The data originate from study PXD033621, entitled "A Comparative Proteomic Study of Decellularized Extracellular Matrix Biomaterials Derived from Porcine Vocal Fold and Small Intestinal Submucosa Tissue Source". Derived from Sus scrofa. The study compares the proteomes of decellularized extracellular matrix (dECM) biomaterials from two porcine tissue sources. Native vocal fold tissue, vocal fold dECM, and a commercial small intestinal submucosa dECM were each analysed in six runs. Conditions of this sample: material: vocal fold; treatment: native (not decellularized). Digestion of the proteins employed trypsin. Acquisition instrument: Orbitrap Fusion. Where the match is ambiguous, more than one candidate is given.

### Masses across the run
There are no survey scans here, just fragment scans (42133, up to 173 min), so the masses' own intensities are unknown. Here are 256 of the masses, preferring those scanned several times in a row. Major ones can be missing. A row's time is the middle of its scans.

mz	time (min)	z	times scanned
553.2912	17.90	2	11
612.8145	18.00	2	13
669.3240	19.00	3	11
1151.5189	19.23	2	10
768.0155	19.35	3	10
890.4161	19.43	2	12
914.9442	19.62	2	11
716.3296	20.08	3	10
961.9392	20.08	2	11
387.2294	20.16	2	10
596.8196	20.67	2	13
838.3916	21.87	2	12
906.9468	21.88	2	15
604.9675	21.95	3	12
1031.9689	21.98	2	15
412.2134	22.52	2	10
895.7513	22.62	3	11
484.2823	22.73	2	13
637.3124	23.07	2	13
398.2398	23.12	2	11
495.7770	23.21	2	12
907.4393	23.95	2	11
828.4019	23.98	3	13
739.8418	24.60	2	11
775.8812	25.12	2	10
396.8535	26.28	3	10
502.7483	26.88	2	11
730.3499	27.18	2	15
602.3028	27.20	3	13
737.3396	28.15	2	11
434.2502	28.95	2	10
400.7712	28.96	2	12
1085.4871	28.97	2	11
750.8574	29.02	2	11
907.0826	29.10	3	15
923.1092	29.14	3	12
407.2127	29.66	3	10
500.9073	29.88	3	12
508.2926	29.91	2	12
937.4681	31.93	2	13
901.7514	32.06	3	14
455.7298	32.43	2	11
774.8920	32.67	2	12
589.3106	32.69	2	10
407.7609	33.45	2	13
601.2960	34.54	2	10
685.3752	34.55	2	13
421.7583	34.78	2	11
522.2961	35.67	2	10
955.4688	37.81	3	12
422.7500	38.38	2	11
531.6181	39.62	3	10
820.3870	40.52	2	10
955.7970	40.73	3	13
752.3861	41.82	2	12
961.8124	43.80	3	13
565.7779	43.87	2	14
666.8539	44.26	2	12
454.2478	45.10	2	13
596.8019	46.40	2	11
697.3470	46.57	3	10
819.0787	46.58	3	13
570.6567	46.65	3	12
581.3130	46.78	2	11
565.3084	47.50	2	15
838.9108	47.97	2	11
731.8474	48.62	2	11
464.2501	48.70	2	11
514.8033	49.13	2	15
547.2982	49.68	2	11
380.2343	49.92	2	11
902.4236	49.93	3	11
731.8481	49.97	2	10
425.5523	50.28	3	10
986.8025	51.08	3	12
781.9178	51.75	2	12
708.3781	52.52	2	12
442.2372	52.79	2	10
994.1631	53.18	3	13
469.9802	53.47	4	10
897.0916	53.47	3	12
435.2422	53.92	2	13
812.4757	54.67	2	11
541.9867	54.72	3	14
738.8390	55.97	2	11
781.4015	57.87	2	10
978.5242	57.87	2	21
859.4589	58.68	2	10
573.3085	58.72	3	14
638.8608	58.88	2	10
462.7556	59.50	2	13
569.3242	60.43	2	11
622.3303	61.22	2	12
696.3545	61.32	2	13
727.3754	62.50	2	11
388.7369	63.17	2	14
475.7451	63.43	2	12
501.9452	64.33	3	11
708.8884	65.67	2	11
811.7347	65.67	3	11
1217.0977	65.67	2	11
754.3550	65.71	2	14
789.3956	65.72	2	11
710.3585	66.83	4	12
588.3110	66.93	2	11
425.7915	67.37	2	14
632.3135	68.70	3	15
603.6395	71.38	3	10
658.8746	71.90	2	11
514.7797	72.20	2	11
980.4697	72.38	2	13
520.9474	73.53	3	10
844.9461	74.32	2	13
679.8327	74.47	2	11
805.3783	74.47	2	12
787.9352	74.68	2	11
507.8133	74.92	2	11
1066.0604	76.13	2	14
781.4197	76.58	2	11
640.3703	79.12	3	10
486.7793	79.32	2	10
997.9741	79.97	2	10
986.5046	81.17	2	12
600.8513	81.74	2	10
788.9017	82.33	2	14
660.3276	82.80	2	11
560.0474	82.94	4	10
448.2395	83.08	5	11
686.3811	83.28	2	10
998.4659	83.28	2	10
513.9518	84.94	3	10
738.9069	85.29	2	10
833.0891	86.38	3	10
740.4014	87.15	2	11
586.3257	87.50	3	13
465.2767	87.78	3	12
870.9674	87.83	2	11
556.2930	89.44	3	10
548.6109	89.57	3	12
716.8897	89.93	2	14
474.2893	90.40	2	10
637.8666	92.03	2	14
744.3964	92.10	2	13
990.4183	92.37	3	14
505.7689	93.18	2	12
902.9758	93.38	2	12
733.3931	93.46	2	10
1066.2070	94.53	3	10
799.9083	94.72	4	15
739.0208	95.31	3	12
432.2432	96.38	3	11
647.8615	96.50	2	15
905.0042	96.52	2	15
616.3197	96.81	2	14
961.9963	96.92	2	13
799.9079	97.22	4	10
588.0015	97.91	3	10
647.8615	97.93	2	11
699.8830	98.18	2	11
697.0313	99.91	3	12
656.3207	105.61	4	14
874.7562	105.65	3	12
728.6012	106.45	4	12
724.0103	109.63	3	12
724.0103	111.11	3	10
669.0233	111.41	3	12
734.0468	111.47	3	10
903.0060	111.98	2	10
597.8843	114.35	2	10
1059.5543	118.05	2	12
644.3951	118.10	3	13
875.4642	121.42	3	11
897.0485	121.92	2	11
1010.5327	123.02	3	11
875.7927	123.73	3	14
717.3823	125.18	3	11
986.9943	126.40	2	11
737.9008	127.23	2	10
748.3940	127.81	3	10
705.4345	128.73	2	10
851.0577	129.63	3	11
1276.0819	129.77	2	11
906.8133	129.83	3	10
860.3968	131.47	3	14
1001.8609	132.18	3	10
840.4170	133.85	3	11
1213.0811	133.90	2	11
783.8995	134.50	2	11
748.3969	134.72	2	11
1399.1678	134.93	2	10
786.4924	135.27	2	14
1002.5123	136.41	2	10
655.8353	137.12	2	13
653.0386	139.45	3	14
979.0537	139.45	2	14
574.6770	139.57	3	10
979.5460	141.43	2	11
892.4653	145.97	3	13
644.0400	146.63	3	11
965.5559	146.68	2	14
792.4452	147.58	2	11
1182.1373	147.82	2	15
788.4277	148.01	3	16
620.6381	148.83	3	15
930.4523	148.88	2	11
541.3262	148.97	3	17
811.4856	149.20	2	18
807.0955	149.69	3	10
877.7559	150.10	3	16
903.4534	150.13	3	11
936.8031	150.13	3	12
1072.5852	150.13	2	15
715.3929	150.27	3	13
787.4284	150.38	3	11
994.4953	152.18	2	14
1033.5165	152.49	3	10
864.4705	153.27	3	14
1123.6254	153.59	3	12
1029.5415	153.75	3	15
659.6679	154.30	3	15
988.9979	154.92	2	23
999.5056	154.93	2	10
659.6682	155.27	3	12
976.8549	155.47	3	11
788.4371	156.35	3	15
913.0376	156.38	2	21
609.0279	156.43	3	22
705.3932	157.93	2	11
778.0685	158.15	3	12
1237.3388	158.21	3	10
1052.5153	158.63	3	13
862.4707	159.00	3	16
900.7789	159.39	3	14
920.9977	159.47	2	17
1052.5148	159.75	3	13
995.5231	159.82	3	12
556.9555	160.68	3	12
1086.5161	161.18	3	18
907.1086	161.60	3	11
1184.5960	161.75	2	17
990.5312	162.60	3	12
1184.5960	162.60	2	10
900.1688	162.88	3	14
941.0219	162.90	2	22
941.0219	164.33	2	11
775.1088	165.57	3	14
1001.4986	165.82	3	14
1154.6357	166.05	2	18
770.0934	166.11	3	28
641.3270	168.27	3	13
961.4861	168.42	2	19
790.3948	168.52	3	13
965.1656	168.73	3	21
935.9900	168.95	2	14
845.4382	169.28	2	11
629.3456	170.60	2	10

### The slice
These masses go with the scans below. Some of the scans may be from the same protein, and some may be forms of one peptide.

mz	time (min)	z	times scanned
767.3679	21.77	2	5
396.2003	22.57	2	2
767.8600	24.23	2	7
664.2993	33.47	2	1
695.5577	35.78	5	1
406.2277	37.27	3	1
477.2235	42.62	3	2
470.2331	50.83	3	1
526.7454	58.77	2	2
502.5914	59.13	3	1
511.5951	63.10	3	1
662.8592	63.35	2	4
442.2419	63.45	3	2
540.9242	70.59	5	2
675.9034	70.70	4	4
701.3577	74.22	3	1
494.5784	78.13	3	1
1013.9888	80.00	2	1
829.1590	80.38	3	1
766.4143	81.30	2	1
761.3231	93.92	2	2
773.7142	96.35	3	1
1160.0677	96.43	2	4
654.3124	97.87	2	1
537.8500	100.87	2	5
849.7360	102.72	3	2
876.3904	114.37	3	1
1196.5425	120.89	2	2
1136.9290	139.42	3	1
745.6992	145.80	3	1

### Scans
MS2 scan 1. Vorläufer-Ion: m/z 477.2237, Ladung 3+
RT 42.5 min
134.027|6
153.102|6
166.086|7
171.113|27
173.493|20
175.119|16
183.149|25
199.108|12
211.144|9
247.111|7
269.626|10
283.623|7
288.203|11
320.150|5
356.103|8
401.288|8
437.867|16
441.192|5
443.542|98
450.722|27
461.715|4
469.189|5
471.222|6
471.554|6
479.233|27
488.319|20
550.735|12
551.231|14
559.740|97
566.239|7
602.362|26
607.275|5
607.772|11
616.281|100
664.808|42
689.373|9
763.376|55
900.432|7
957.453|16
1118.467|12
Fragment annotation: 171.113 a2, 175.119 y1, 183.149 internal PL-28, 199.108 b2, 211.144 internal PL, 288.203 y2, 356.103 internal C[+58.0055]GH, 401.288 y3, 443.542 y11^3, 450.722 y7^2, 469.189 internal LC[+58.0055]GH, 471.222 prec-18^3, 471.554 prec-18^3+i, 479.233 y8^2, 488.319 y4, 550.735 y9-18^2, 551.231 y9-17^2, 559.740 y9^2, 566.239 internal PLC[+58.0055]GH, 602.362 y5, 607.275 y10-18^2, 607.772 y10-17^2, 616.281 y10^2, 664.808 y11^2, 763.376 y6, 900.432 y7, 957.453 y8, 1118.467 y9
Proposed peptide: TPLC[+58.0055]GHC[+58.0055]NSIIR
How sure: almost certain
Alternative assignments: none in contention
Protein: LIM domain binding 3 (A0A4X1VGY6)

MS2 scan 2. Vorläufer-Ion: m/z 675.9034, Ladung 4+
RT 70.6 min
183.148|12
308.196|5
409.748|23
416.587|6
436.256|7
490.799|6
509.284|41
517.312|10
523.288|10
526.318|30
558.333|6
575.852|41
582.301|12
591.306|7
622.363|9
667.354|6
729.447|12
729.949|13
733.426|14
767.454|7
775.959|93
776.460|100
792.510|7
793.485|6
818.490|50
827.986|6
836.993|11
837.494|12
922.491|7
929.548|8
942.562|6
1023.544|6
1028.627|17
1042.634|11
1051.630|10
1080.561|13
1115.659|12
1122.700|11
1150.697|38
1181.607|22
Fragment annotation: 308.196 internal PIP, 409.748 y7^2, 416.587 b12^3, 436.256 internal PPIQ, 490.799 b9^2, 509.284 y4, 517.312 b10-18^2, 523.288 internal PPIQS, 526.318 b10^2, 558.333 y10^2, 575.852 b11^2, 622.363 y5, 729.447 b14^2, 729.949 b14^2+i, 775.959 y14^2, 776.460 y14^2+i, 792.510 b7, 818.490 y7, 827.986 b16-18^2, 836.993 b16^2, 837.494 b16^2+i, 1028.627 y9, 1051.630 b10, 1115.659 y10, 1122.700 a11, 1150.697 b11
Proposed peptide: SKRPIPISTAVPPIQSPLPVIPHQK
How sure: highly likely
Alternative assignments: none in contention
Protein: LIM domain binding 3 (A0A4X1VGY6)

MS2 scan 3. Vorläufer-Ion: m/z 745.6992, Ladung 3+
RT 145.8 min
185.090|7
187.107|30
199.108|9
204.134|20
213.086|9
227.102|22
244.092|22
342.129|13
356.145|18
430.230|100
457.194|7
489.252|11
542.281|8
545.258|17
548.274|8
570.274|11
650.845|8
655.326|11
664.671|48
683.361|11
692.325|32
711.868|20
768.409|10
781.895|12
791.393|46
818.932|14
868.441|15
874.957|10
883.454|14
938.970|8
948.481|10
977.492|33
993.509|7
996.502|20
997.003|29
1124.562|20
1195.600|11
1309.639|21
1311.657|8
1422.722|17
Fragment annotation: 185.090 internal DP-28, 187.107 y2-17, 199.108 internal PE-28, 204.134 y2, 213.086 internal DP, 227.102 internal PE, 244.092 b3, 342.129 internal DPE, 356.145 internal PEE, 430.230 y4, 457.194 internal PEET, 489.252 y8^2, 545.258 y5, 548.274 internal K[+58.0055]VFD, 570.274 internal PEETI, 655.326 y11^2, 664.671 y17^3, 683.361 internal PEETIL, 692.325 y6, 711.868 y12^2, 768.409 y13^2, 791.393 y7, 818.932 y14^2, 883.454 y15^2, 938.970 y16-18^2, 977.492 y8, 996.502 y17^2, 997.003 y17^2+i, 1124.562 y9, 1195.600 y10, 1309.639 y11, 1422.722 y12
Proposed peptide: GADPEETILNAFK[+58.0055]VFDPEGK
How sure: more likely than not
Alternative assignments: none in contention
Protein: MYL2 (MYL2, Q8MHY0), if the peptide is right

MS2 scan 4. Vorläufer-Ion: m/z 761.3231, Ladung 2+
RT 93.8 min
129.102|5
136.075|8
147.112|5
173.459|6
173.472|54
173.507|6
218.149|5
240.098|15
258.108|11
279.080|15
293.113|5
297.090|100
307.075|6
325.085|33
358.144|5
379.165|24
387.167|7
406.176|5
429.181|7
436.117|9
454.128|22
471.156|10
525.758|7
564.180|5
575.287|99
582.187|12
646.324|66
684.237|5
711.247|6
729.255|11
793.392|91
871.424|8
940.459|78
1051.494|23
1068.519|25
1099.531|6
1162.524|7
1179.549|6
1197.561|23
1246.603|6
Fragment annotation: 129.102 y1-18, 136.075 Y immonium, 147.112 y1, 218.149 y2, 240.098 internal EQ-18, 258.108 internal EQ, 293.113 internal YE, 297.090 a2, 307.075 b2-18, 325.085 b2, 358.144 internal PVC[+58.0055], 379.165 y3, 429.181 internal APVC[+58.0055], 436.117 b3-18, 454.128 b3, 564.180 b4-18, 575.287 y5, 582.187 b4, 646.324 y6, 711.247 b5-18, 729.255 b5, 793.392 y7, 940.459 y8, 1051.494 y9-17, 1068.519 y9, 1179.549 y10-18, 1197.561 y10
Proposed peptide: C[+58.0055]YEQFFAPVC[+58.0055]AK
How sure: almost certain
Alternative assignments: none in contention
Protein: LIM domain binding 3 (A0A4X1VGY6)

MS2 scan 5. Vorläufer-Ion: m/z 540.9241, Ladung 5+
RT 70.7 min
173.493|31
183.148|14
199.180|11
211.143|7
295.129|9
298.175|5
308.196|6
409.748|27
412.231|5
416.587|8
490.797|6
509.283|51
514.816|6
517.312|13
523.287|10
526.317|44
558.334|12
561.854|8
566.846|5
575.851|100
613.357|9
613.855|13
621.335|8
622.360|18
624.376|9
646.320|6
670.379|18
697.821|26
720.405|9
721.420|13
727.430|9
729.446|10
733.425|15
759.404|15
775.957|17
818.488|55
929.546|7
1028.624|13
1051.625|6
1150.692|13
Same neutral mass as scan 2, in a different charge state and at about the same time. Recurring here: scan 2's b12^3, b14^2, y4, y7, y7^2, y9, y10^2 and y14^2.
Fragment annotation: 183.148 internal PI-28, 211.143 internal PI, 298.175 internal PIS, 308.196 internal PIP, 409.748 y7^2, 412.231 y3, 416.587 b12^3, 490.797 b9^2, 509.283 y4, 514.816 y9^2, 517.312 b10-18^2, 523.287 internal PPIQS, 526.317 b10^2, 558.334 y10^2, 566.846 b11-18^2, 575.851 b11^2, 613.357 y11-18^2, 613.855 y11-18^2+i, 624.376 b12^2, 727.430 y13^2, 729.446 b14^2, 775.957 y14^2, 818.488 y7, 1028.624 y9, 1051.625 b10, 1150.692 b11
Proposed peptide: SKRPIPISTAVPPIQSPLPVIPHQK
How sure: highly likely
Alternative assignments: none in contention
Protein: LIM domain binding 3 (A0A4X1VGY6)

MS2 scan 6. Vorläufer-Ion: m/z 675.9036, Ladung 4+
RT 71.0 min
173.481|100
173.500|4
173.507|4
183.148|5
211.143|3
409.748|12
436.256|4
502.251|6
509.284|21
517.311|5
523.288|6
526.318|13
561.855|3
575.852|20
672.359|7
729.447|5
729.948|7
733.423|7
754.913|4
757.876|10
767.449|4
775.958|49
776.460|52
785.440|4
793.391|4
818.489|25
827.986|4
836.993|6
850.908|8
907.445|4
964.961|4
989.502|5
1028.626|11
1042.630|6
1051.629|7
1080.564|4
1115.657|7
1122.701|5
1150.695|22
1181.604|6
The same precursor as scan 2 and at about the same time. Shared peaks include that scan's b14^2, b16^2, y4, y7, y7^2, y9, y10 and y14^2.
Fragment annotation: 183.148 internal PI-28, 211.143 internal PI, 409.748 y7^2, 436.256 internal PPIQ, 509.284 y4, 517.311 b10-18^2, 523.288 internal PPIQS, 526.318 b10^2, 575.852 b11^2, 729.447 b14^2, 729.948 b14^2+i, 767.449 y14-17^2, 775.958 y14^2, 776.460 y14^2+i, 818.489 y7, 827.986 b16-18^2, 836.993 b16^2, 1028.626 y9, 1051.629 b10, 1115.657 y10, 1122.701 a11, 1150.695 b11
Proposed peptide: SKRPIPISTAVPPIQSPLPVIPHQK
How sure: highly likely
Alternative assignments: none in contention
Protein: LIM domain binding 3 (A0A4X1VGY6)

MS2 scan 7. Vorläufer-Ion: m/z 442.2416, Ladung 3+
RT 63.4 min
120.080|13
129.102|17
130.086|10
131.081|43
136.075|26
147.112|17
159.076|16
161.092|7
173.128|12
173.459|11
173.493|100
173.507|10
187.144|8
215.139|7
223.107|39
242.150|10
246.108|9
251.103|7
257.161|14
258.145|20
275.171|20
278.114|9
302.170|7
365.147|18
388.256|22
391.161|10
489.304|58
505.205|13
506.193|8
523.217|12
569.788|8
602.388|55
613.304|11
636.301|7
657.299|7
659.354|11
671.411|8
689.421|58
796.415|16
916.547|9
Fragment annotation: 129.102 y1-18, 130.086 y1-17, 131.081 a2, 136.075 Y immonium, 147.112 y1, 159.076 b2, 187.144 internal LT-28, 215.139 internal LT, 223.107 internal SY-28, 242.150 internal LQ, 246.108 b3, 251.103 internal SY, 257.161 y2-18, 258.145 y2-17, 275.171 y2, 278.114 internal YN, 302.170 internal SLT, 365.147 internal SYN, 388.256 y3, 391.161 b4-18, 489.304 y4, 505.205 b5-18, 506.193 b5-17, 523.217 b5, 602.388 y5, 636.301 b6, 671.411 y6-18, 689.421 y6, 916.547 y8
Proposed peptide: SASYNLSLTLQK
How sure: almost certain
Alternative assignments: none in contention
Protein: LIM domain binding 3 (A0A4X1VGY6)

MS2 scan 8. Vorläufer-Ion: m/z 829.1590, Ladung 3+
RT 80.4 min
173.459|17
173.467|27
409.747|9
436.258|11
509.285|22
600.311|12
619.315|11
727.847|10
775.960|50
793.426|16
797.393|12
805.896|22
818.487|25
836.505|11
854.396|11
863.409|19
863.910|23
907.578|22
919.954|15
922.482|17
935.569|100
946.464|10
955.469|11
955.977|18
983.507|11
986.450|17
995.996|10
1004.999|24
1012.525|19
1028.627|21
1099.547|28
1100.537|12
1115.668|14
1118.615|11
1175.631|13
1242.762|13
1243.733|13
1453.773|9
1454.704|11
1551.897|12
Against scan 5, the neutral mass is about 215.13 Da lighter. Shared peaks include scan 5's y4, y7, y7^2, y9 and y14^2. Moved by the same mass: scan 5's b10 to 836.505 (b8 here), b11 to 935.569 (b9 here).
Fragment annotation: 409.747 y7^2, 436.258 internal PPIQ, 509.285 y4, 775.960 y14^2, 818.487 y7, 836.505 b8, 907.578 a9, 935.569 b9, 1028.627 y9, 1115.668 y10, 1242.762 b12, 1243.733 y11
Proposed peptide: RPIPISTAVPPIQSPLPVIPHQK
How sure: highly likely
Alternative assignments: none in contention
Protein: LIM domain binding 3 (A0A4X1VGY6)

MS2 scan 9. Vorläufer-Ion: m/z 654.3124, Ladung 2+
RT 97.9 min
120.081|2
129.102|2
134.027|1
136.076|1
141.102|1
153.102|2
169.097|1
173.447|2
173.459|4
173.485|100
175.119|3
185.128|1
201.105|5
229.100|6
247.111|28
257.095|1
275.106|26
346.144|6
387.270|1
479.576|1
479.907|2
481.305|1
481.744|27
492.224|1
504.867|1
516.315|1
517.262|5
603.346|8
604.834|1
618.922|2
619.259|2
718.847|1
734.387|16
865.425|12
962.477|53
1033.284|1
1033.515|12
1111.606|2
Fragment annotation: 134.027 a1, 141.102 internal AP-28, 169.097 internal AP, 175.119 y1, 185.128 internal LA, 201.105 internal PM-28, 229.100 internal PM, 247.111 a2, 257.095 b2-18, 275.106 b2, 346.144 b3, 387.270 y3, 481.744 y8^2, 516.315 y4, 517.262 y9^2, 603.346 y5, 734.387 y6, 865.425 y7, 962.477 y8, 1033.515 y9
Proposed peptide: C[+58.0055]LAPMMSEVLR
How sure: almost certain
Alternative assignments: none in contention
Protein: Trifunctional enzyme subunit alpha, mitochondrial (HADHA, Q29554)

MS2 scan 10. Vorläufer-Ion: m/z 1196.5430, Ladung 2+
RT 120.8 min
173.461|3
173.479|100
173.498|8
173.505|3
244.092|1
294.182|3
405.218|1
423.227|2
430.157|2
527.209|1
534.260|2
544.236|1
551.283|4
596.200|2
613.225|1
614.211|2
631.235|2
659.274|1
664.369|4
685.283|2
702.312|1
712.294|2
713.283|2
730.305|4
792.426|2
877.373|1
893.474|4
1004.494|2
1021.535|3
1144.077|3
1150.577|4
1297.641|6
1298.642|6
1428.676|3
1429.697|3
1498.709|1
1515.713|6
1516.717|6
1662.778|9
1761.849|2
Fragment annotation: 244.092 b3, 294.182 y2, 405.218 y3-18, 423.227 y3, 430.157 b5, 534.260 y4-17, 551.283 y4, 613.225 b7-18, 614.211 b7-17, 631.235 b7, 664.369 y5, 712.294 b8-18, 713.283 b8-17, 730.305 b8, 792.426 y6, 877.373 b9, 893.474 y7, 1004.494 y8-17, 1021.535 y8, 1150.577 y9, 1297.641 y10, 1298.642 y10+i, 1428.676 y11, 1498.709 y12-17, 1515.713 y12, 1516.717 y12+i, 1662.778 y13, 1761.849 y14
Proposed peptide: ADGAN[+0.9840]SNVFSMFEQTQIQEFK
How sure: highly likely
Alternative assignments: none in contention
Protein: MYL2 (MYL2, Q8MHY0)

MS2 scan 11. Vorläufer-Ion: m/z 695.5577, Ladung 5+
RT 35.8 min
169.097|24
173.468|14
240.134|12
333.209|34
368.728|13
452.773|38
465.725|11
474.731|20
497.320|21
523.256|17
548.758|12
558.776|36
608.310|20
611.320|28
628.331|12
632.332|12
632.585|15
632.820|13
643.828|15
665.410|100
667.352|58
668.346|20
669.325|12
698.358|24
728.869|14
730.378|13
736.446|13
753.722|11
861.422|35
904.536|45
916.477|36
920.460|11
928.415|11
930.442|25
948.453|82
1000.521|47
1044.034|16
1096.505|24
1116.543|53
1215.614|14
Fragment annotation: 169.097 internal PA, 240.134 internal APA, 333.209 y6^2, 368.728 y7^2, 452.773 y9^2, 465.725 b9-18^2, 474.731 b9^2, 497.320 y4, 523.256 b10^2, 558.776 b11^2, 608.310 b12^2, 611.320 y18^3, 643.828 b13^2, 665.410 y6, 667.352 y20^3, 698.358 b7, 728.869 b15-18^2, 736.446 y7, 753.722 y23^3, 861.422 b8, 904.536 y9, 916.477 y18^2, 920.460 a9, 930.442 b9-18, 948.453 b9, 1000.521 y20^2, 1044.034 y21^2, 1116.543 b11, 1215.614 b12
Proposed peptide: SRPQASAYSPAVATSPAPAAHTYSEAPAAPAPKPR
How sure: highly likely
Alternative assignments: none in contention
Protein: LIM domain binding 3 (A0A4X1VGY6)

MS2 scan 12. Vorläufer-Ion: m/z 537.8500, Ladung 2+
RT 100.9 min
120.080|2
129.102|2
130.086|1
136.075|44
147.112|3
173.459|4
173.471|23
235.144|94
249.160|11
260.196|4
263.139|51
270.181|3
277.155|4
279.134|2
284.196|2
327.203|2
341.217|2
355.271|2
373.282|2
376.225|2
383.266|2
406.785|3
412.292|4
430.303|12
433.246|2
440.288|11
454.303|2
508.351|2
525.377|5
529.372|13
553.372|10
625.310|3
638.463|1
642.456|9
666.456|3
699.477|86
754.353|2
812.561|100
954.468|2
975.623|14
Fragment annotation: 129.102 y1-18, 130.086 y1-17, 136.075 Y immonium, 147.112 y1, 235.144 a2, 249.160 internal YI-28, 260.196 y2, 263.139 b2, 270.181 internal GLV, 277.155 internal YI, 284.196 internal IGL, 327.203 internal GLVG, 355.271 y3-18, 373.282 y3, 376.225 b3, 383.266 internal IGLV, 406.785 y8^2, 412.292 y4-18, 430.303 y4, 433.246 b4, 529.372 y5, 642.456 y6, 699.477 y7, 812.561 y8, 975.623 y9
Proposed peptide: VYIGLVGLIK
How sure: almost certain
Alternative assignments: none in contention
Protein: Zymogen granule protein 16B (ZG16B, A0A4X1VVM5)

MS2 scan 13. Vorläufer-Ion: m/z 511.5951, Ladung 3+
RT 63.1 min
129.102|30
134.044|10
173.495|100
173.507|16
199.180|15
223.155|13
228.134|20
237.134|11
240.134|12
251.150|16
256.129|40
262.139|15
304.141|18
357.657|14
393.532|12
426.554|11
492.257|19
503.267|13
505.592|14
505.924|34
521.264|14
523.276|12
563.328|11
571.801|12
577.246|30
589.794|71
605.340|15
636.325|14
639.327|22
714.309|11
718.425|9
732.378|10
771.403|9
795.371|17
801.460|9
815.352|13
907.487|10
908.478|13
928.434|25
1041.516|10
Fragment annotation: 134.044 y1, 223.155 internal HI-28, 228.134 a2, 237.134 internal VH, 251.150 internal HI, 256.129 b2, 262.139 y2, 357.657 y6^2, 393.532 y10^3, 426.554 y11^3, 492.257 b4, 505.592 prec-18^3, 505.924 prec-17^3, 521.264 y9^2, 571.801 b10^2, 577.246 y5, 589.794 y10^2, 605.340 b5, 636.325 b11^2, 639.327 y11^2, 714.309 y6, 718.425 b6, 801.460 b7-18, 815.352 y7, 928.434 y8, 1041.516 y9
Proposed peptide: [+27.9949]-NLVHIITHGEEKD
How sure: highly likely
Alternative assignments: none in contention
Protein: MYL2 (MYL2, Q8MHY0)

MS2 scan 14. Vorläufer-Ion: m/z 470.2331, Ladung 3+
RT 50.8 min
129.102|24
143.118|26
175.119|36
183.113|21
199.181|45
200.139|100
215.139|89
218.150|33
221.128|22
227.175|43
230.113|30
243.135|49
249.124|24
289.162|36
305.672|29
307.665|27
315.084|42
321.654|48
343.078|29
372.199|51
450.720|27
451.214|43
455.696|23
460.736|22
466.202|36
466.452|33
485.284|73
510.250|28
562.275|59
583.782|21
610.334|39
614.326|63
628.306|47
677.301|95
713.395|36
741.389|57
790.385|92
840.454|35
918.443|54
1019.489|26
Fragment annotation: 175.119 y1, 215.139 a2, 243.135 b2, 450.720 y7-18^2, 451.214 y7-17^2, 510.250 y8^2, 562.275 y4, 583.782 y9^2, 677.301 y5, 790.385 y6, 918.443 y7, 1019.489 y8
Proposed peptide: LEFTQIDSHYR
How sure: almost certain
Alternative assignments: none in contention
Protein: PZP alpha-2-macroglobulin like (PZP, A0A8D0PV72)

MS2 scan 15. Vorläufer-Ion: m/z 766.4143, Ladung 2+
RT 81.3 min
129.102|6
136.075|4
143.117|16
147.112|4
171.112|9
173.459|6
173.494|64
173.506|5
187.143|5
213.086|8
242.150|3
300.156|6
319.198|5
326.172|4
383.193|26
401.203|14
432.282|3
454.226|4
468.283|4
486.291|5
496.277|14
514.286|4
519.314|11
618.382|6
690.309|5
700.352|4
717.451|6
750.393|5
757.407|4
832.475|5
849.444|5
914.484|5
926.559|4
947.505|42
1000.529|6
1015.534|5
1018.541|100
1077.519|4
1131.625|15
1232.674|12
Fragment annotation: 129.102 y1-18, 143.117 a2, 147.112 y1, 171.112 b2, 300.156 b3, 319.198 y3, 383.193 b4-18, 401.203 b4, 432.282 y4, 486.291 a5, 496.277 b5-18, 514.286 b5, 519.314 y5, 618.382 y6, 700.352 b7, 717.451 y7, 757.407 prec-18^2, 832.475 y8, 947.505 y9, 1000.529 y10-18, 1018.541 y10, 1131.625 y11, 1232.674 y12
Proposed peptide: GLETIAN[+0.9840]DVVSLATK
How sure: almost certain
Alternative assignments: none in contention
Protein: Acetyltransferase component of pyruvate dehydrogenase complex (DLAT, A0A5G2R3I6)

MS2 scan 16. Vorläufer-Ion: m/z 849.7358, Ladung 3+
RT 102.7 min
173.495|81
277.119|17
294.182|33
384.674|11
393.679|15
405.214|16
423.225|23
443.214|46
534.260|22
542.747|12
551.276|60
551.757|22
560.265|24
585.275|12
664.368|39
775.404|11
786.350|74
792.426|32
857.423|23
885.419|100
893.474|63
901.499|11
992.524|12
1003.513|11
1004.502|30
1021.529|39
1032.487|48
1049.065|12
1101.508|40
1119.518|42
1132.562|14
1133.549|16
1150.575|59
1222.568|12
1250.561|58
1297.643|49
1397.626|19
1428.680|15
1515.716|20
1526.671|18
Compared with scan 10, this peptide measures about 155.11 Da heavier. Shared peaks include scan 10's y5, y6, y7, y8, y9, y10, y11 and y12. Moved by the same mass: that scan's b5 to 585.275 (b6 here), b7 to 786.350 (b8 here), b8 to 885.419 (b9 here), b9 to 1032.487 (b10 here).
Fragment annotation: 277.119 internal FE, 294.182 y2, 384.674 b8-18^2, 393.679 b8^2, 405.214 y3-18, 423.225 y3, 443.214 b9^2, 534.260 y4-17, 560.265 b11^2, 585.275 b6, 664.368 y5, 775.404 y6-17, 786.350 b8, 792.426 y6, 857.423 a9, 885.419 b9, 893.474 y7, 1003.513 y8-18, 1004.502 y8-17, 1021.529 y8, 1032.487 b10, 1101.508 b11-18, 1119.518 b11, 1132.562 y9-18, 1133.549 y9-17, 1150.575 y9, 1222.568 a12, 1250.561 b12, 1297.643 y10, 1397.626 b13, 1428.680 y11, 1515.716 y12, 1526.671 b14
Proposed peptide: RADGANSNVFSMFEQTQIQEFK
How sure: almost certain
Alternative assignments: none in contention
Protein: MYL2 (MYL2, Q8MHY0)

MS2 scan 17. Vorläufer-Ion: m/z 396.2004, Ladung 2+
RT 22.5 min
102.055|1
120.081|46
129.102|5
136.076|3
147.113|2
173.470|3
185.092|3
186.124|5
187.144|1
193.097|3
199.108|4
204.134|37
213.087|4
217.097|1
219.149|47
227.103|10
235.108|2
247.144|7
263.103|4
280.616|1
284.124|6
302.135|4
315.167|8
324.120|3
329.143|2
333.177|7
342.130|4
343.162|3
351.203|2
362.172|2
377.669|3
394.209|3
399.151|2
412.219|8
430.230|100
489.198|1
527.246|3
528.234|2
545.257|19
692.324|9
Fragment annotation: 102.055 E immonium, 120.081 F immonium, 129.102 y1-18, 147.113 y1, 185.092 internal DP-28, 186.124 y2-18, 199.108 internal PE-28, 204.134 y2, 213.087 internal DP, 219.149 a2, 227.103 internal PE, 235.108 internal FD-28, 247.144 b2, 263.103 internal FD, 284.124 internal PEG, 315.167 y3-18, 324.120 internal DPE-18, 333.177 y3, 342.130 internal DPE, 362.172 b3, 399.151 internal DPEG, 412.219 y4-18, 430.230 y4, 489.198 internal FDPE, 527.246 y5-18, 528.234 y5-17, 545.257 y5, 692.324 y6
Proposed peptide: VFDPEGK
How sure: almost certain
Alternative assignments: none in contention
Protein: MYL2 (MYL2, Q8MHY0)

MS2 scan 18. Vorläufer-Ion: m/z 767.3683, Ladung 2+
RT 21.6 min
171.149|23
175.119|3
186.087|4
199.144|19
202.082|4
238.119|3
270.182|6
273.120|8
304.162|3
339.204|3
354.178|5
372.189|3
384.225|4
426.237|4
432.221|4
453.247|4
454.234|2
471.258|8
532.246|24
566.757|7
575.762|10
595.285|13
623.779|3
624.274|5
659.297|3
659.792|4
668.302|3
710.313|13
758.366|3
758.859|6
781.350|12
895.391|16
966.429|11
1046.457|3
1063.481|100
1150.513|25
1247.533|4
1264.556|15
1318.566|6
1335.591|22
Fragment annotation: 171.149 a2, 175.119 y1, 186.087 internal AN, 199.144 b2, 202.082 internal NS, 270.182 b3, 273.120 internal ANS, 304.162 y2, 354.178 internal PANA, 372.189 internal VANS, 384.225 b4, 432.221 y3, 453.247 b5-18, 454.234 b5-17, 471.258 b5, 532.246 y9^2, 566.757 y10-18^2, 575.762 y10^2, 595.285 y4, 623.779 y11-18^2, 624.274 y11-17^2, 659.297 y12-18^2, 659.792 y12-17^2, 668.302 y12^2, 710.313 y5, 758.366 prec-18^2, 758.859 prec-17^2, 781.350 y6, 895.391 y7, 966.429 y8, 1046.457 y9-17, 1063.481 y9, 1150.513 y10, 1247.533 y11-17, 1264.556 y11, 1318.566 y12-17, 1335.591 y12
Proposed peptide: VVANSPANADYQER
How sure: almost certain
Alternative assignments: none in contention
Protein: LIM domain binding 3 (A0A4X1VGY6)

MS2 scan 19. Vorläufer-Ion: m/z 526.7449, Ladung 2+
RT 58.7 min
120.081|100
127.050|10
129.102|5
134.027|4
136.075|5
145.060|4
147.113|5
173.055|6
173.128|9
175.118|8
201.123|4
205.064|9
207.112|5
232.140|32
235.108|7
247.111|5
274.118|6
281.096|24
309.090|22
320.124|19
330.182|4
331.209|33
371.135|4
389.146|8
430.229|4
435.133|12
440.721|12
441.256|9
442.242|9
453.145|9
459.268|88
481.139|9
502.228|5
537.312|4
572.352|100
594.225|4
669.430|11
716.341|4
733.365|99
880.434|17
Fragment annotation: 120.081 F immonium, 145.060 a2, 173.055 b2, 175.118 y1, 232.140 y2, 281.096 internal FC[+58.0055]-28, 309.090 internal FC[+58.0055], 320.124 b3, 331.209 y3, 440.721 y7^2, 441.256 y4-18, 442.242 y4-17, 453.145 a4, 459.268 y4, 481.139 b4, 572.352 y5, 594.225 b5, 716.341 y6-17, 733.365 y6, 880.434 y7
Proposed peptide: GDFC[+58.0055]IQVGR
How sure: almost certain
Alternative assignments: none in contention
Protein: Nucleoside diphosphate kinase B (NME2, Q2EN76)

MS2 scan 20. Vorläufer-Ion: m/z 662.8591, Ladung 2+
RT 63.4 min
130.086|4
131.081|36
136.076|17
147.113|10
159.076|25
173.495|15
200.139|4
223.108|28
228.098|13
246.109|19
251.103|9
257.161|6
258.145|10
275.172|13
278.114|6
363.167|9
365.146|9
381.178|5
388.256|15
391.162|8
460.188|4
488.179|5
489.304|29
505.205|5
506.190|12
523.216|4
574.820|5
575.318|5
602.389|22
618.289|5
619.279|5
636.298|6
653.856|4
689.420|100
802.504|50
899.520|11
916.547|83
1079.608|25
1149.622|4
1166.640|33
The same neutral mass as scan 7, in a different charge state and at about the same time. Shared peaks include that scan's b6, y1, y2, y3, y4, y5, y6 and y8.
Fragment annotation: 130.086 y1-17, 131.081 a2, 136.076 Y immonium, 147.113 y1, 159.076 b2, 223.108 internal SY-28, 228.098 b3-18, 246.109 b3, 251.103 internal SY, 257.161 y2-18, 258.145 y2-17, 275.172 y2, 278.114 internal YN, 365.146 internal SYN, 388.256 y3, 391.162 b4-18, 489.304 y4, 505.205 b5-18, 506.190 b5-17, 523.216 b5, 574.820 y10-18^2, 575.318 y10-17^2, 602.389 y5, 618.289 b6-18, 619.279 b6-17, 636.298 b6, 653.856 prec-18^2, 689.420 y6, 802.504 y7, 899.520 y8-17, 916.547 y8, 1079.608 y9, 1149.622 y10-17, 1166.640 y10
Proposed peptide: SASYNLSLTLQK
How sure: almost certain
Alternative assignments: none in contention
Protein: LIM domain binding 3 (A0A4X1VGY6)

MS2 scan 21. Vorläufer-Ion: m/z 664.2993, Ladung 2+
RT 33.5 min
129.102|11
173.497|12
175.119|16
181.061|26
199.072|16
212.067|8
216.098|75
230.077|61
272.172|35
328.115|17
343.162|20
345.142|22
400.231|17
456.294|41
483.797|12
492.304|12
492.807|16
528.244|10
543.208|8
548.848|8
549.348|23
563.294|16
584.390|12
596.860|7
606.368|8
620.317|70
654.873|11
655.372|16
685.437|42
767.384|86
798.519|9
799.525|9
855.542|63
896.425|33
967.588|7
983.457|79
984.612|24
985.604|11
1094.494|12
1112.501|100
Fragment annotation: 175.119 y1, 199.072 b2-17, 216.098 b2, 272.172 y2, 328.115 b3-17, 345.142 b3, 400.231 y3, 543.208 b5-18, 563.294 y4, 620.317 y5, 767.384 y6, 896.425 y7, 983.457 y8, 1094.494 y9-18, 1112.501 y9
Proposed peptide: SQESEFGYQPR
How sure: almost certain
Alternative assignments: none in contention
Protein: PZP alpha-2-macroglobulin like (PZP, A0A8D0PV72)

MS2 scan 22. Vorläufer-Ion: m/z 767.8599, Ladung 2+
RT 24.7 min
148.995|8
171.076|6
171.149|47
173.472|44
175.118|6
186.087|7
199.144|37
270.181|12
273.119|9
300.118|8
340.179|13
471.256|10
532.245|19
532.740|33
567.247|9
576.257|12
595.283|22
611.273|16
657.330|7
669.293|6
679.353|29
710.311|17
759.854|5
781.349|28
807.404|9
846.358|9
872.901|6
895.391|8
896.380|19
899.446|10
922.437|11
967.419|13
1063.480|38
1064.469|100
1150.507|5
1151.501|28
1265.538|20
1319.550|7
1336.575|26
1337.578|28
Against scan 18, this peptide measures about 0.98 Da heavier. Shared peaks include that scan's b2, b3, b5, y1, y4, y5 and y6. Moved by the same mass, divided by the ion's charge: that scan's y7 to 896.380, y8 to 967.419, y9 to 1064.469, y9^2 to 532.740, y10 to 1151.501.
Fragment annotation: 171.149 a2, 175.118 y1, 186.087 internal AN, 199.144 b2, 270.181 b3, 273.119 internal ANS, 471.256 b5, 532.740 y9^2, 567.247 y10-18^2, 576.257 y10^2, 595.283 y4, 710.311 y5, 781.349 y6, 807.404 b9-18, 896.380 y7, 922.437 b10-18, 967.419 y8, 1064.469 y9, 1151.501 y10, 1265.538 y11, 1319.550 y12-17, 1336.575 y12, 1337.578 y12+i
Proposed peptide: VVANSPAN[+0.9840]ADYQER
How sure: highly likely
Alternative assignments: none in contention
Protein: LIM domain binding 3 (A0A4X1VGY6)

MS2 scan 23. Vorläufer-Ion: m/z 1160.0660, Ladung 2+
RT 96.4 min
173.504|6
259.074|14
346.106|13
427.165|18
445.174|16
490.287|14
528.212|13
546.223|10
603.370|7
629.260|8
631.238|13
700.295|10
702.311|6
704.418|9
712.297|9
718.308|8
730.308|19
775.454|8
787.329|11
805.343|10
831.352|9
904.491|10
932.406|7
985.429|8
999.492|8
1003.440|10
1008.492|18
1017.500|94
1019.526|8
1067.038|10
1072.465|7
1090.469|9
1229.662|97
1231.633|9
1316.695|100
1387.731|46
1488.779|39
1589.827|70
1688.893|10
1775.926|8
Fragment annotation: 259.074 internal PC[+58.0055], 346.106 internal PC[+58.0055]S, 445.174 internal VPC[+58.0055]S, 490.287 y4, 546.223 internal PC[+58.0055]SVT, 603.370 y5, 631.238 b6, 702.311 a7, 704.418 y6, 712.297 b7-18, 730.308 b7, 775.454 y7, 831.352 b8, 904.491 y8, 932.406 b9, 985.429 b10-18, 1003.440 b10, 1008.492 y19-18^2, 1017.500 y19^2, 1019.526 y9, 1067.038 y20^2, 1072.465 b11-18, 1090.469 b11, 1229.662 y11, 1316.695 y12, 1387.731 y13, 1488.779 y14, 1589.827 y15, 1688.893 y16, 1775.926 y17
Proposed peptide: GEVPC[+58.0055]SVTTASPLDEATLTELK
How sure: almost certain
Alternative assignments: none in contention
Protein: ATP synthase peripheral stalk subunit OSCP, mitochondrial (ATP5PO, Q2EN81)

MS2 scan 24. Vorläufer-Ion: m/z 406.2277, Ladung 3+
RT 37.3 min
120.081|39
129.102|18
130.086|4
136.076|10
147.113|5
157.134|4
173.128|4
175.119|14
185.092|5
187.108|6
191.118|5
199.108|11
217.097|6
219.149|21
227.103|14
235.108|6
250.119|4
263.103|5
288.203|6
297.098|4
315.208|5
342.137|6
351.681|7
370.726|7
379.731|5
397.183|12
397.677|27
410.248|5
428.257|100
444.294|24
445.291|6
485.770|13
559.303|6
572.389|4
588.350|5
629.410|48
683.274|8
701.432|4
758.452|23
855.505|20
Compared with scan 17, this peptide measures about 425.28 Da heavier. Shifted by that mass: that scan's y1 to 572.389 (y5 here), y2 to 629.410 (y6 here), y3 to 758.452 (y7 here), y4 to 855.505 (y8 here).
Fragment annotation: 120.081 F immonium, 175.119 y1, 199.108 internal PE-28, 219.149 a2, 227.103 internal PE, 235.108 internal FD-28, 263.103 internal FD, 288.203 y2, 315.208 y6^2, 370.726 y7-18^2, 379.731 y7^2, 428.257 y8^2, 444.294 y4, 485.770 y9^2, 559.303 y10^2, 572.389 y5, 629.410 y6, 758.452 y7, 855.505 y8
Proposed peptide: VFDPEGKGVLR
How sure: almost certain
Alternative assignments: none in contention
Protein: MYL2 (MYL2, Q8MHY0)

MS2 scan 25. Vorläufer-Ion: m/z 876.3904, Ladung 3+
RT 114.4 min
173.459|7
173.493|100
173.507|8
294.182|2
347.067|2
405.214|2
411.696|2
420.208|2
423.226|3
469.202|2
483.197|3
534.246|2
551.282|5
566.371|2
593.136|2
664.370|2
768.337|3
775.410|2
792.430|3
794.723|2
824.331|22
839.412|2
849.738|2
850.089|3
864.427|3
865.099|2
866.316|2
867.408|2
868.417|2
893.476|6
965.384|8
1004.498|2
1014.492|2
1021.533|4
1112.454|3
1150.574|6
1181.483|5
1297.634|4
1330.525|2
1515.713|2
Compared with scan 16, this peptide measures about 79.96 Da heavier. Shared peaks include that scan's y3, y5, y6, y7, y8, y9, y10 and y12. Shifted by that mass, divided by the ion's charge: that scan's b8 to 866.316, b9 to 965.384, b9^2 to 483.197, b10 to 1112.454, b12 to 1330.525.
Fragment annotation: 294.182 y2, 405.214 y3-18, 423.226 y3, 483.197 b9^2, 551.282 y4, 664.370 y5, 768.337 b8-98, 775.410 y6-17, 792.430 y6, 866.316 b8, 867.408 b9-98, 868.417 b9-98+i, 893.476 y7, 965.384 b9, 1004.498 y8-17, 1021.533 y8, 1112.454 b10, 1150.574 y9, 1181.483 b11-18, 1297.634 y10, 1330.525 b12, 1515.713 y12
Proposed peptide: RADGANS[+79.9663]NVFSMFEQTQIQEFK
How sure: highly likely
Alternative assignments: none in contention
Protein: MYL2 (MYL2, Q8MHY0)

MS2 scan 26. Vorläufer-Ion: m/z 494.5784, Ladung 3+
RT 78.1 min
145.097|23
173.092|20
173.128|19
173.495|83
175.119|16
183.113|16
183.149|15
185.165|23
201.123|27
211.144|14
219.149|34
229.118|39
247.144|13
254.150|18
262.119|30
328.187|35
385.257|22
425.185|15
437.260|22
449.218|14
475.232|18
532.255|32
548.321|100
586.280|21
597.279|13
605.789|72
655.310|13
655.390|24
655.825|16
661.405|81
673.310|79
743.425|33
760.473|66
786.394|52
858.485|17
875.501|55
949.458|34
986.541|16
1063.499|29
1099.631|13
Fragment annotation: 145.097 a2, 173.092 b2, 175.119 y1, 254.150 b3-18, 425.185 internal FNY, 449.218 y3, 475.232 y7^2, 532.255 y8^2, 586.280 y4, 597.279 y9-17^2, 605.789 y9^2, 673.310 y5, 786.394 y6, 949.458 y7, 1063.499 y8
Proposed peptide: ATVFNYLSHC[+58.0055]IR
How sure: almost certain
Alternative assignments: none in contention
Protein: PZP alpha-2-macroglobulin like (PZP, A0A8D0PV72)
Likely also present: IDVLYLPR/2 at m/z 494.79, with 229.118 b2, 328.187 b3, 385.257 y3, 548.321 y4, 661.405 y5, 760.473 y6, 875.501 y7

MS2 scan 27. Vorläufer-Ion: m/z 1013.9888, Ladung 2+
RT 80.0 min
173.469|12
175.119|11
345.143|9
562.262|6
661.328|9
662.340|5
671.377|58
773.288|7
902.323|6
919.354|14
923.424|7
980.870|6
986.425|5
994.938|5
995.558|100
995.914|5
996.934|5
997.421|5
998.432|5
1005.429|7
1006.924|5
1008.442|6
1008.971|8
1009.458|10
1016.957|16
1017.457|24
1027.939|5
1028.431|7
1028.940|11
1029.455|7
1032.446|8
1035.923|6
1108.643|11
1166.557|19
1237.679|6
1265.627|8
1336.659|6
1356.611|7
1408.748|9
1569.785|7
Fragment annotation: 345.143 b3, 671.377 y6, 773.288 b7-17, 902.323 b8-17, 919.354 b8, 995.558 y9, 1032.446 b9, 1108.643 y10, 1237.679 y11, 1356.611 b12, 1408.748 y13, 1569.785 y14
Proposed peptide: SQELC[+58.0055]GNEIPQVPELGQK
How sure: highly likely
Alternative assignments: none in contention
Protein: PZP alpha-2-macroglobulin like (PZP, A0A8D0PV72)

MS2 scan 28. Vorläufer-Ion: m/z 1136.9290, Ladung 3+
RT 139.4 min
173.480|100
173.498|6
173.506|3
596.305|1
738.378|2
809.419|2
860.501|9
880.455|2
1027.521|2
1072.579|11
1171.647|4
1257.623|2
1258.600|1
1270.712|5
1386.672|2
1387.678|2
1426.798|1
Fragment annotation: nothing assigned
Proposed peptide: none found
A peptide near this m/z would explain some peaks: ALQDPNVAAFMVEPIQGEAGVVVPDPGYLVGVR/3 at m/z 1136.59, with 738.378 b7, 809.419 b8, 860.501 y8, 880.455 b9, 1027.521 b10, 1072.579 y10, 1171.647 y11, 1257.623 b12, 1270.712 y12, 1386.672 b13, 1426.798 y14

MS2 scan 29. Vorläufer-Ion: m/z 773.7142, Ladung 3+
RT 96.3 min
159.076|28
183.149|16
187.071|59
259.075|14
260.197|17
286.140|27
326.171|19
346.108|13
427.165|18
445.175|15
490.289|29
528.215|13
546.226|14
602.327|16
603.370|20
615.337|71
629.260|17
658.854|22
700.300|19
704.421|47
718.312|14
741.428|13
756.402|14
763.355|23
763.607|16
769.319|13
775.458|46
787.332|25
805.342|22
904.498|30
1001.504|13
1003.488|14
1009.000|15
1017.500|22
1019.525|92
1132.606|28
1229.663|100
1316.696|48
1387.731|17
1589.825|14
The same neutral mass as scan 23, in a different charge state and at about the same time. Shared peaks include scan 23's y7, y8, y9, y11, y12, y13, y15 and y19^2.
Fragment annotation: 159.076 a2, 187.071 b2, 259.075 internal PC[+58.0055], 260.197 y2, 286.140 b3, 326.171 internal EVP, 346.108 internal PC[+58.0055]S, 445.175 internal VPC[+58.0055]S, 490.289 y4, 546.226 internal PC[+58.0055]SVT, 603.370 y5, 615.337 y11^2, 658.854 y12^2, 704.421 y6, 775.458 y7, 904.498 y8, 1017.500 y19^2, 1019.525 y9, 1132.606 y10, 1229.663 y11, 1316.696 y12, 1387.731 y13, 1589.825 y15
Proposed peptide: GEVPC[+58.0055]SVTTASPLDEATLTELK
How sure: almost certain
Alternative assignments: none in contention
Protein: ATP synthase peripheral stalk subunit OSCP, mitochondrial (ATP5PO, Q2EN81)

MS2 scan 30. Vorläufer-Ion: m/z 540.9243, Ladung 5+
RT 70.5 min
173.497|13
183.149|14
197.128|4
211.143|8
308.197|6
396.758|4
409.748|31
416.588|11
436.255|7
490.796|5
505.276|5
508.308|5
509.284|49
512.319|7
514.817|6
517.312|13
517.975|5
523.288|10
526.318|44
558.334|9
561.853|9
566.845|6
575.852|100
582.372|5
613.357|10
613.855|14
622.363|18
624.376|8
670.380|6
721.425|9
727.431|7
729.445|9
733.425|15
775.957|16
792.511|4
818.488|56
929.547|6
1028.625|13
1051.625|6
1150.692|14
Same neutral mass as scan 6, at another charge. The peaks in common include scan 6's b11, b11^2, b14^2, y4, y7, y7^2, y9 and y14^2.
Fragment annotation: 183.149 internal PI-28, 197.128 internal VP, 211.143 internal PI, 308.197 internal PIP, 396.758 b7^2, 409.748 y7^2, 416.588 b12^3, 436.255 internal PPIQ, 490.796 b9^2, 509.284 y4, 514.817 y9^2, 517.312 b10-18^2, 523.288 internal PPIQS, 526.318 b10^2, 558.334 y10^2, 566.845 b11-18^2, 575.852 b11^2, 582.372 b5, 613.357 y11-18^2, 613.855 y11-18^2+i, 622.363 y5, 624.376 b12^2, 727.431 y13^2, 729.445 b14^2, 775.957 y14^2, 792.511 b7, 818.488 y7, 1028.625 y9, 1051.625 b10, 1150.692 b11
Proposed peptide: SKRPIPISTAVPPIQSPLPVIPHQK
How sure: almost certain
Alternative assignments: none in contention
Protein: LIM domain binding 3 (A0A4X1VGY6)

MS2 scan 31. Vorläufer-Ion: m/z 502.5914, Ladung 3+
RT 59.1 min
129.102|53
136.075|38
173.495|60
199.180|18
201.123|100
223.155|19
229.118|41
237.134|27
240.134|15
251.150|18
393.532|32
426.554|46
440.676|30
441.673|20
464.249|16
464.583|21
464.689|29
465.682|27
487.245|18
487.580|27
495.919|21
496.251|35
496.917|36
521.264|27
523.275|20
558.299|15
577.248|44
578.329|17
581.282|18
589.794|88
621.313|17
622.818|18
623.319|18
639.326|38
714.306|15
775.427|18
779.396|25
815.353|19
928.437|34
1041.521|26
Compared with scan 13, the neutral mass is about 27.01 Da lighter. The peaks in common include scan 13's y7, y8, y9, y9^2, y10^2, y10^3, y11^2 and y11^3. Moved by the same mass, divided by the ion's charge: that scan's b2 to 229.118, b5 to 578.329, b10^2 to 558.299, b11^2 to 622.818.
Fragment annotation: 201.123 a2, 223.155 internal HI-28, 229.118 b2, 237.134 internal VH, 251.150 internal HI, 393.532 y10^3, 426.554 y11^3, 464.249 y12^3, 464.583 y12^3+i, 496.917 prec-17^3, 521.264 y9^2, 558.299 b10^2, 577.248 y5, 578.329 b5, 581.282 y10-17^2, 589.794 y10^2, 622.818 b11^2, 623.319 b11^2+i, 639.326 y11^2, 714.306 y6, 775.427 b7-17, 815.353 y7, 928.437 y8, 1041.521 y9
Proposed peptide: N[+0.9840]LVHIITHGEEKD
How sure: highly likely
Alternative assignments: none in contention
Protein: MYL2 (MYL2, Q8MHY0)

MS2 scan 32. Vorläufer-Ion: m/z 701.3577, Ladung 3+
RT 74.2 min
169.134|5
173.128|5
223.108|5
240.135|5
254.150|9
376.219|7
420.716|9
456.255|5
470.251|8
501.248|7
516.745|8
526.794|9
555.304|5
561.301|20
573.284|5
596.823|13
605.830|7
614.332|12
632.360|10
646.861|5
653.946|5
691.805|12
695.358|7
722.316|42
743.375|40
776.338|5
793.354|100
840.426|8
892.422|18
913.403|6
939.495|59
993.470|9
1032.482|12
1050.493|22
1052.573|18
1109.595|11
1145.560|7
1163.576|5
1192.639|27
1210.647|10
Fragment annotation: 223.108 a2, 376.219 y3, 420.716 b7^2, 470.251 b8^2, 501.248 b4, 516.745 y10-18^2, 526.794 b9^2, 555.304 b10^2, 561.301 y5, 573.284 y11-18^2, 596.823 b11-18^2, 605.830 b11^2, 614.332 b5, 695.358 prec-18^3, 722.316 y6, 743.375 b6, 793.354 y7, 840.426 b7, 892.422 y8, 939.495 b8, 993.470 y9, 1032.482 y10-18, 1050.493 y10, 1052.573 b9, 1109.595 b10, 1145.560 y11-18, 1163.576 y11, 1192.639 b11-18, 1210.647 b11
Proposed peptide: SYIHLEPVIGTVAC[+58.0055]GQTQK
How sure: almost certain
Alternative assignments: none in contention
Protein: PZP alpha-2-macroglobulin like (PZP, A0A8D0PV72)

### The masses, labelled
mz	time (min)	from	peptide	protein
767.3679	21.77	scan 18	VVANSPANADYQER	LIM domain binding 3 (A0A4X1VGY6)
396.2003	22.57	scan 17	VFDPEGK	MYL2
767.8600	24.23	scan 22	VVANSPAN[+0.9840]ADYQER	LIM domain binding 3 (A0A4X1VGY6)
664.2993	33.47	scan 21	SQESEFGYQPR	PZP
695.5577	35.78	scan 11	SRPQASAYSPAVATSPAPAAHTYSEAPAAPAPKPR	LIM domain binding 3 (A0A4X1VGY6)
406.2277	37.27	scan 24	VFDPEGKGVLR	MYL2
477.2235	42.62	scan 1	TPLC[+58.0055]GHC[+58.0055]NSIIR	LIM domain binding 3 (A0A4X1VGY6)
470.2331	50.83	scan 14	LEFTQIDSHYR	PZP
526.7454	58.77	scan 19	GDFC[+58.0055]IQVGR	NME2
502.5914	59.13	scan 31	N[+0.9840]LVHIITHGEEKD	MYL2
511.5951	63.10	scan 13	[+27.9949]-NLVHIITHGEEKD	MYL2
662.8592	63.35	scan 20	SASYNLSLTLQK	LIM domain binding 3 (A0A4X1VGY6)
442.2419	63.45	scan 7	SASYNLSLTLQK	LIM domain binding 3 (A0A4X1VGY6)
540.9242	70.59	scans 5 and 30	SKRPIPISTAVPPIQSPLPVIPHQK	LIM domain binding 3 (A0A4X1VGY6)
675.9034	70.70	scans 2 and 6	SKRPIPISTAVPPIQSPLPVIPHQK	LIM domain binding 3 (A0A4X1VGY6)
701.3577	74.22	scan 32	SYIHLEPVIGTVAC[+58.0055]GQTQK	PZP
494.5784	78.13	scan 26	ATVFNYLSHC[+58.0055]IR	PZP
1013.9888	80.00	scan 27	SQELC[+58.0055]GNEIPQVPELGQK	PZP
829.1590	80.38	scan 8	RPIPISTAVPPIQSPLPVIPHQK	LIM domain binding 3 (A0A4X1VGY6)
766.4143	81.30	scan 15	GLETIAN[+0.9840]DVVSLATK	DLAT
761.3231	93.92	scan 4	C[+58.0055]YEQFFAPVC[+58.0055]AK	LIM domain binding 3 (A0A4X1VGY6)
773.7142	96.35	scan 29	GEVPC[+58.0055]SVTTASPLDEATLTELK	ATP5PO
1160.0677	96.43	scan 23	GEVPC[+58.0055]SVTTASPLDEATLTELK	ATP5PO
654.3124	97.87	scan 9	C[+58.0055]LAPMMSEVLR	HADHA
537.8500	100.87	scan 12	VYIGLVGLIK	ZG16B
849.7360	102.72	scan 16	RADGANSNVFSMFEQTQIQEFK	MYL2
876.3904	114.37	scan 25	RADGANS[+79.9663]NVFSMFEQTQIQEFK	MYL2
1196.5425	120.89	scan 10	ADGAN[+0.9840]SNVFSMFEQTQIQEFK	MYL2
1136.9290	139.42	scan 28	unknown	-
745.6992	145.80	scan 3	GADPEETILNAFK[+58.0055]VFDPEGK (uncertain)	MYL2, if the peptide is right

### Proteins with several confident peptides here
- Scans 1, 2, 4, 5, 6, 7, 8, 11, 18, 20, 22 and 30: 7 peptides of LIM domain binding 3 (A0A4X1VGY6). These scans cover residues 71-121, 251-285, 426-437 and 479-490 of its 605 residues.
- Scans 10, 13, 16, 17, 24, 25 and 31: 5 peptides of MYL2 (MYL2, Q8MHY0). These scans cover residues 9-30, 105-115 and 154-166 of its 166 residues. Scan 3 may belong here too.
- Scans 14, 21, 26, 27 and 32: 5 peptides of PZP alpha-2-macroglobulin like (PZP, A0A8D0PV72). These scans cover residues 384-394, 490-508, 863-874, 930-947 and 1239-1249 of its 1526 residues.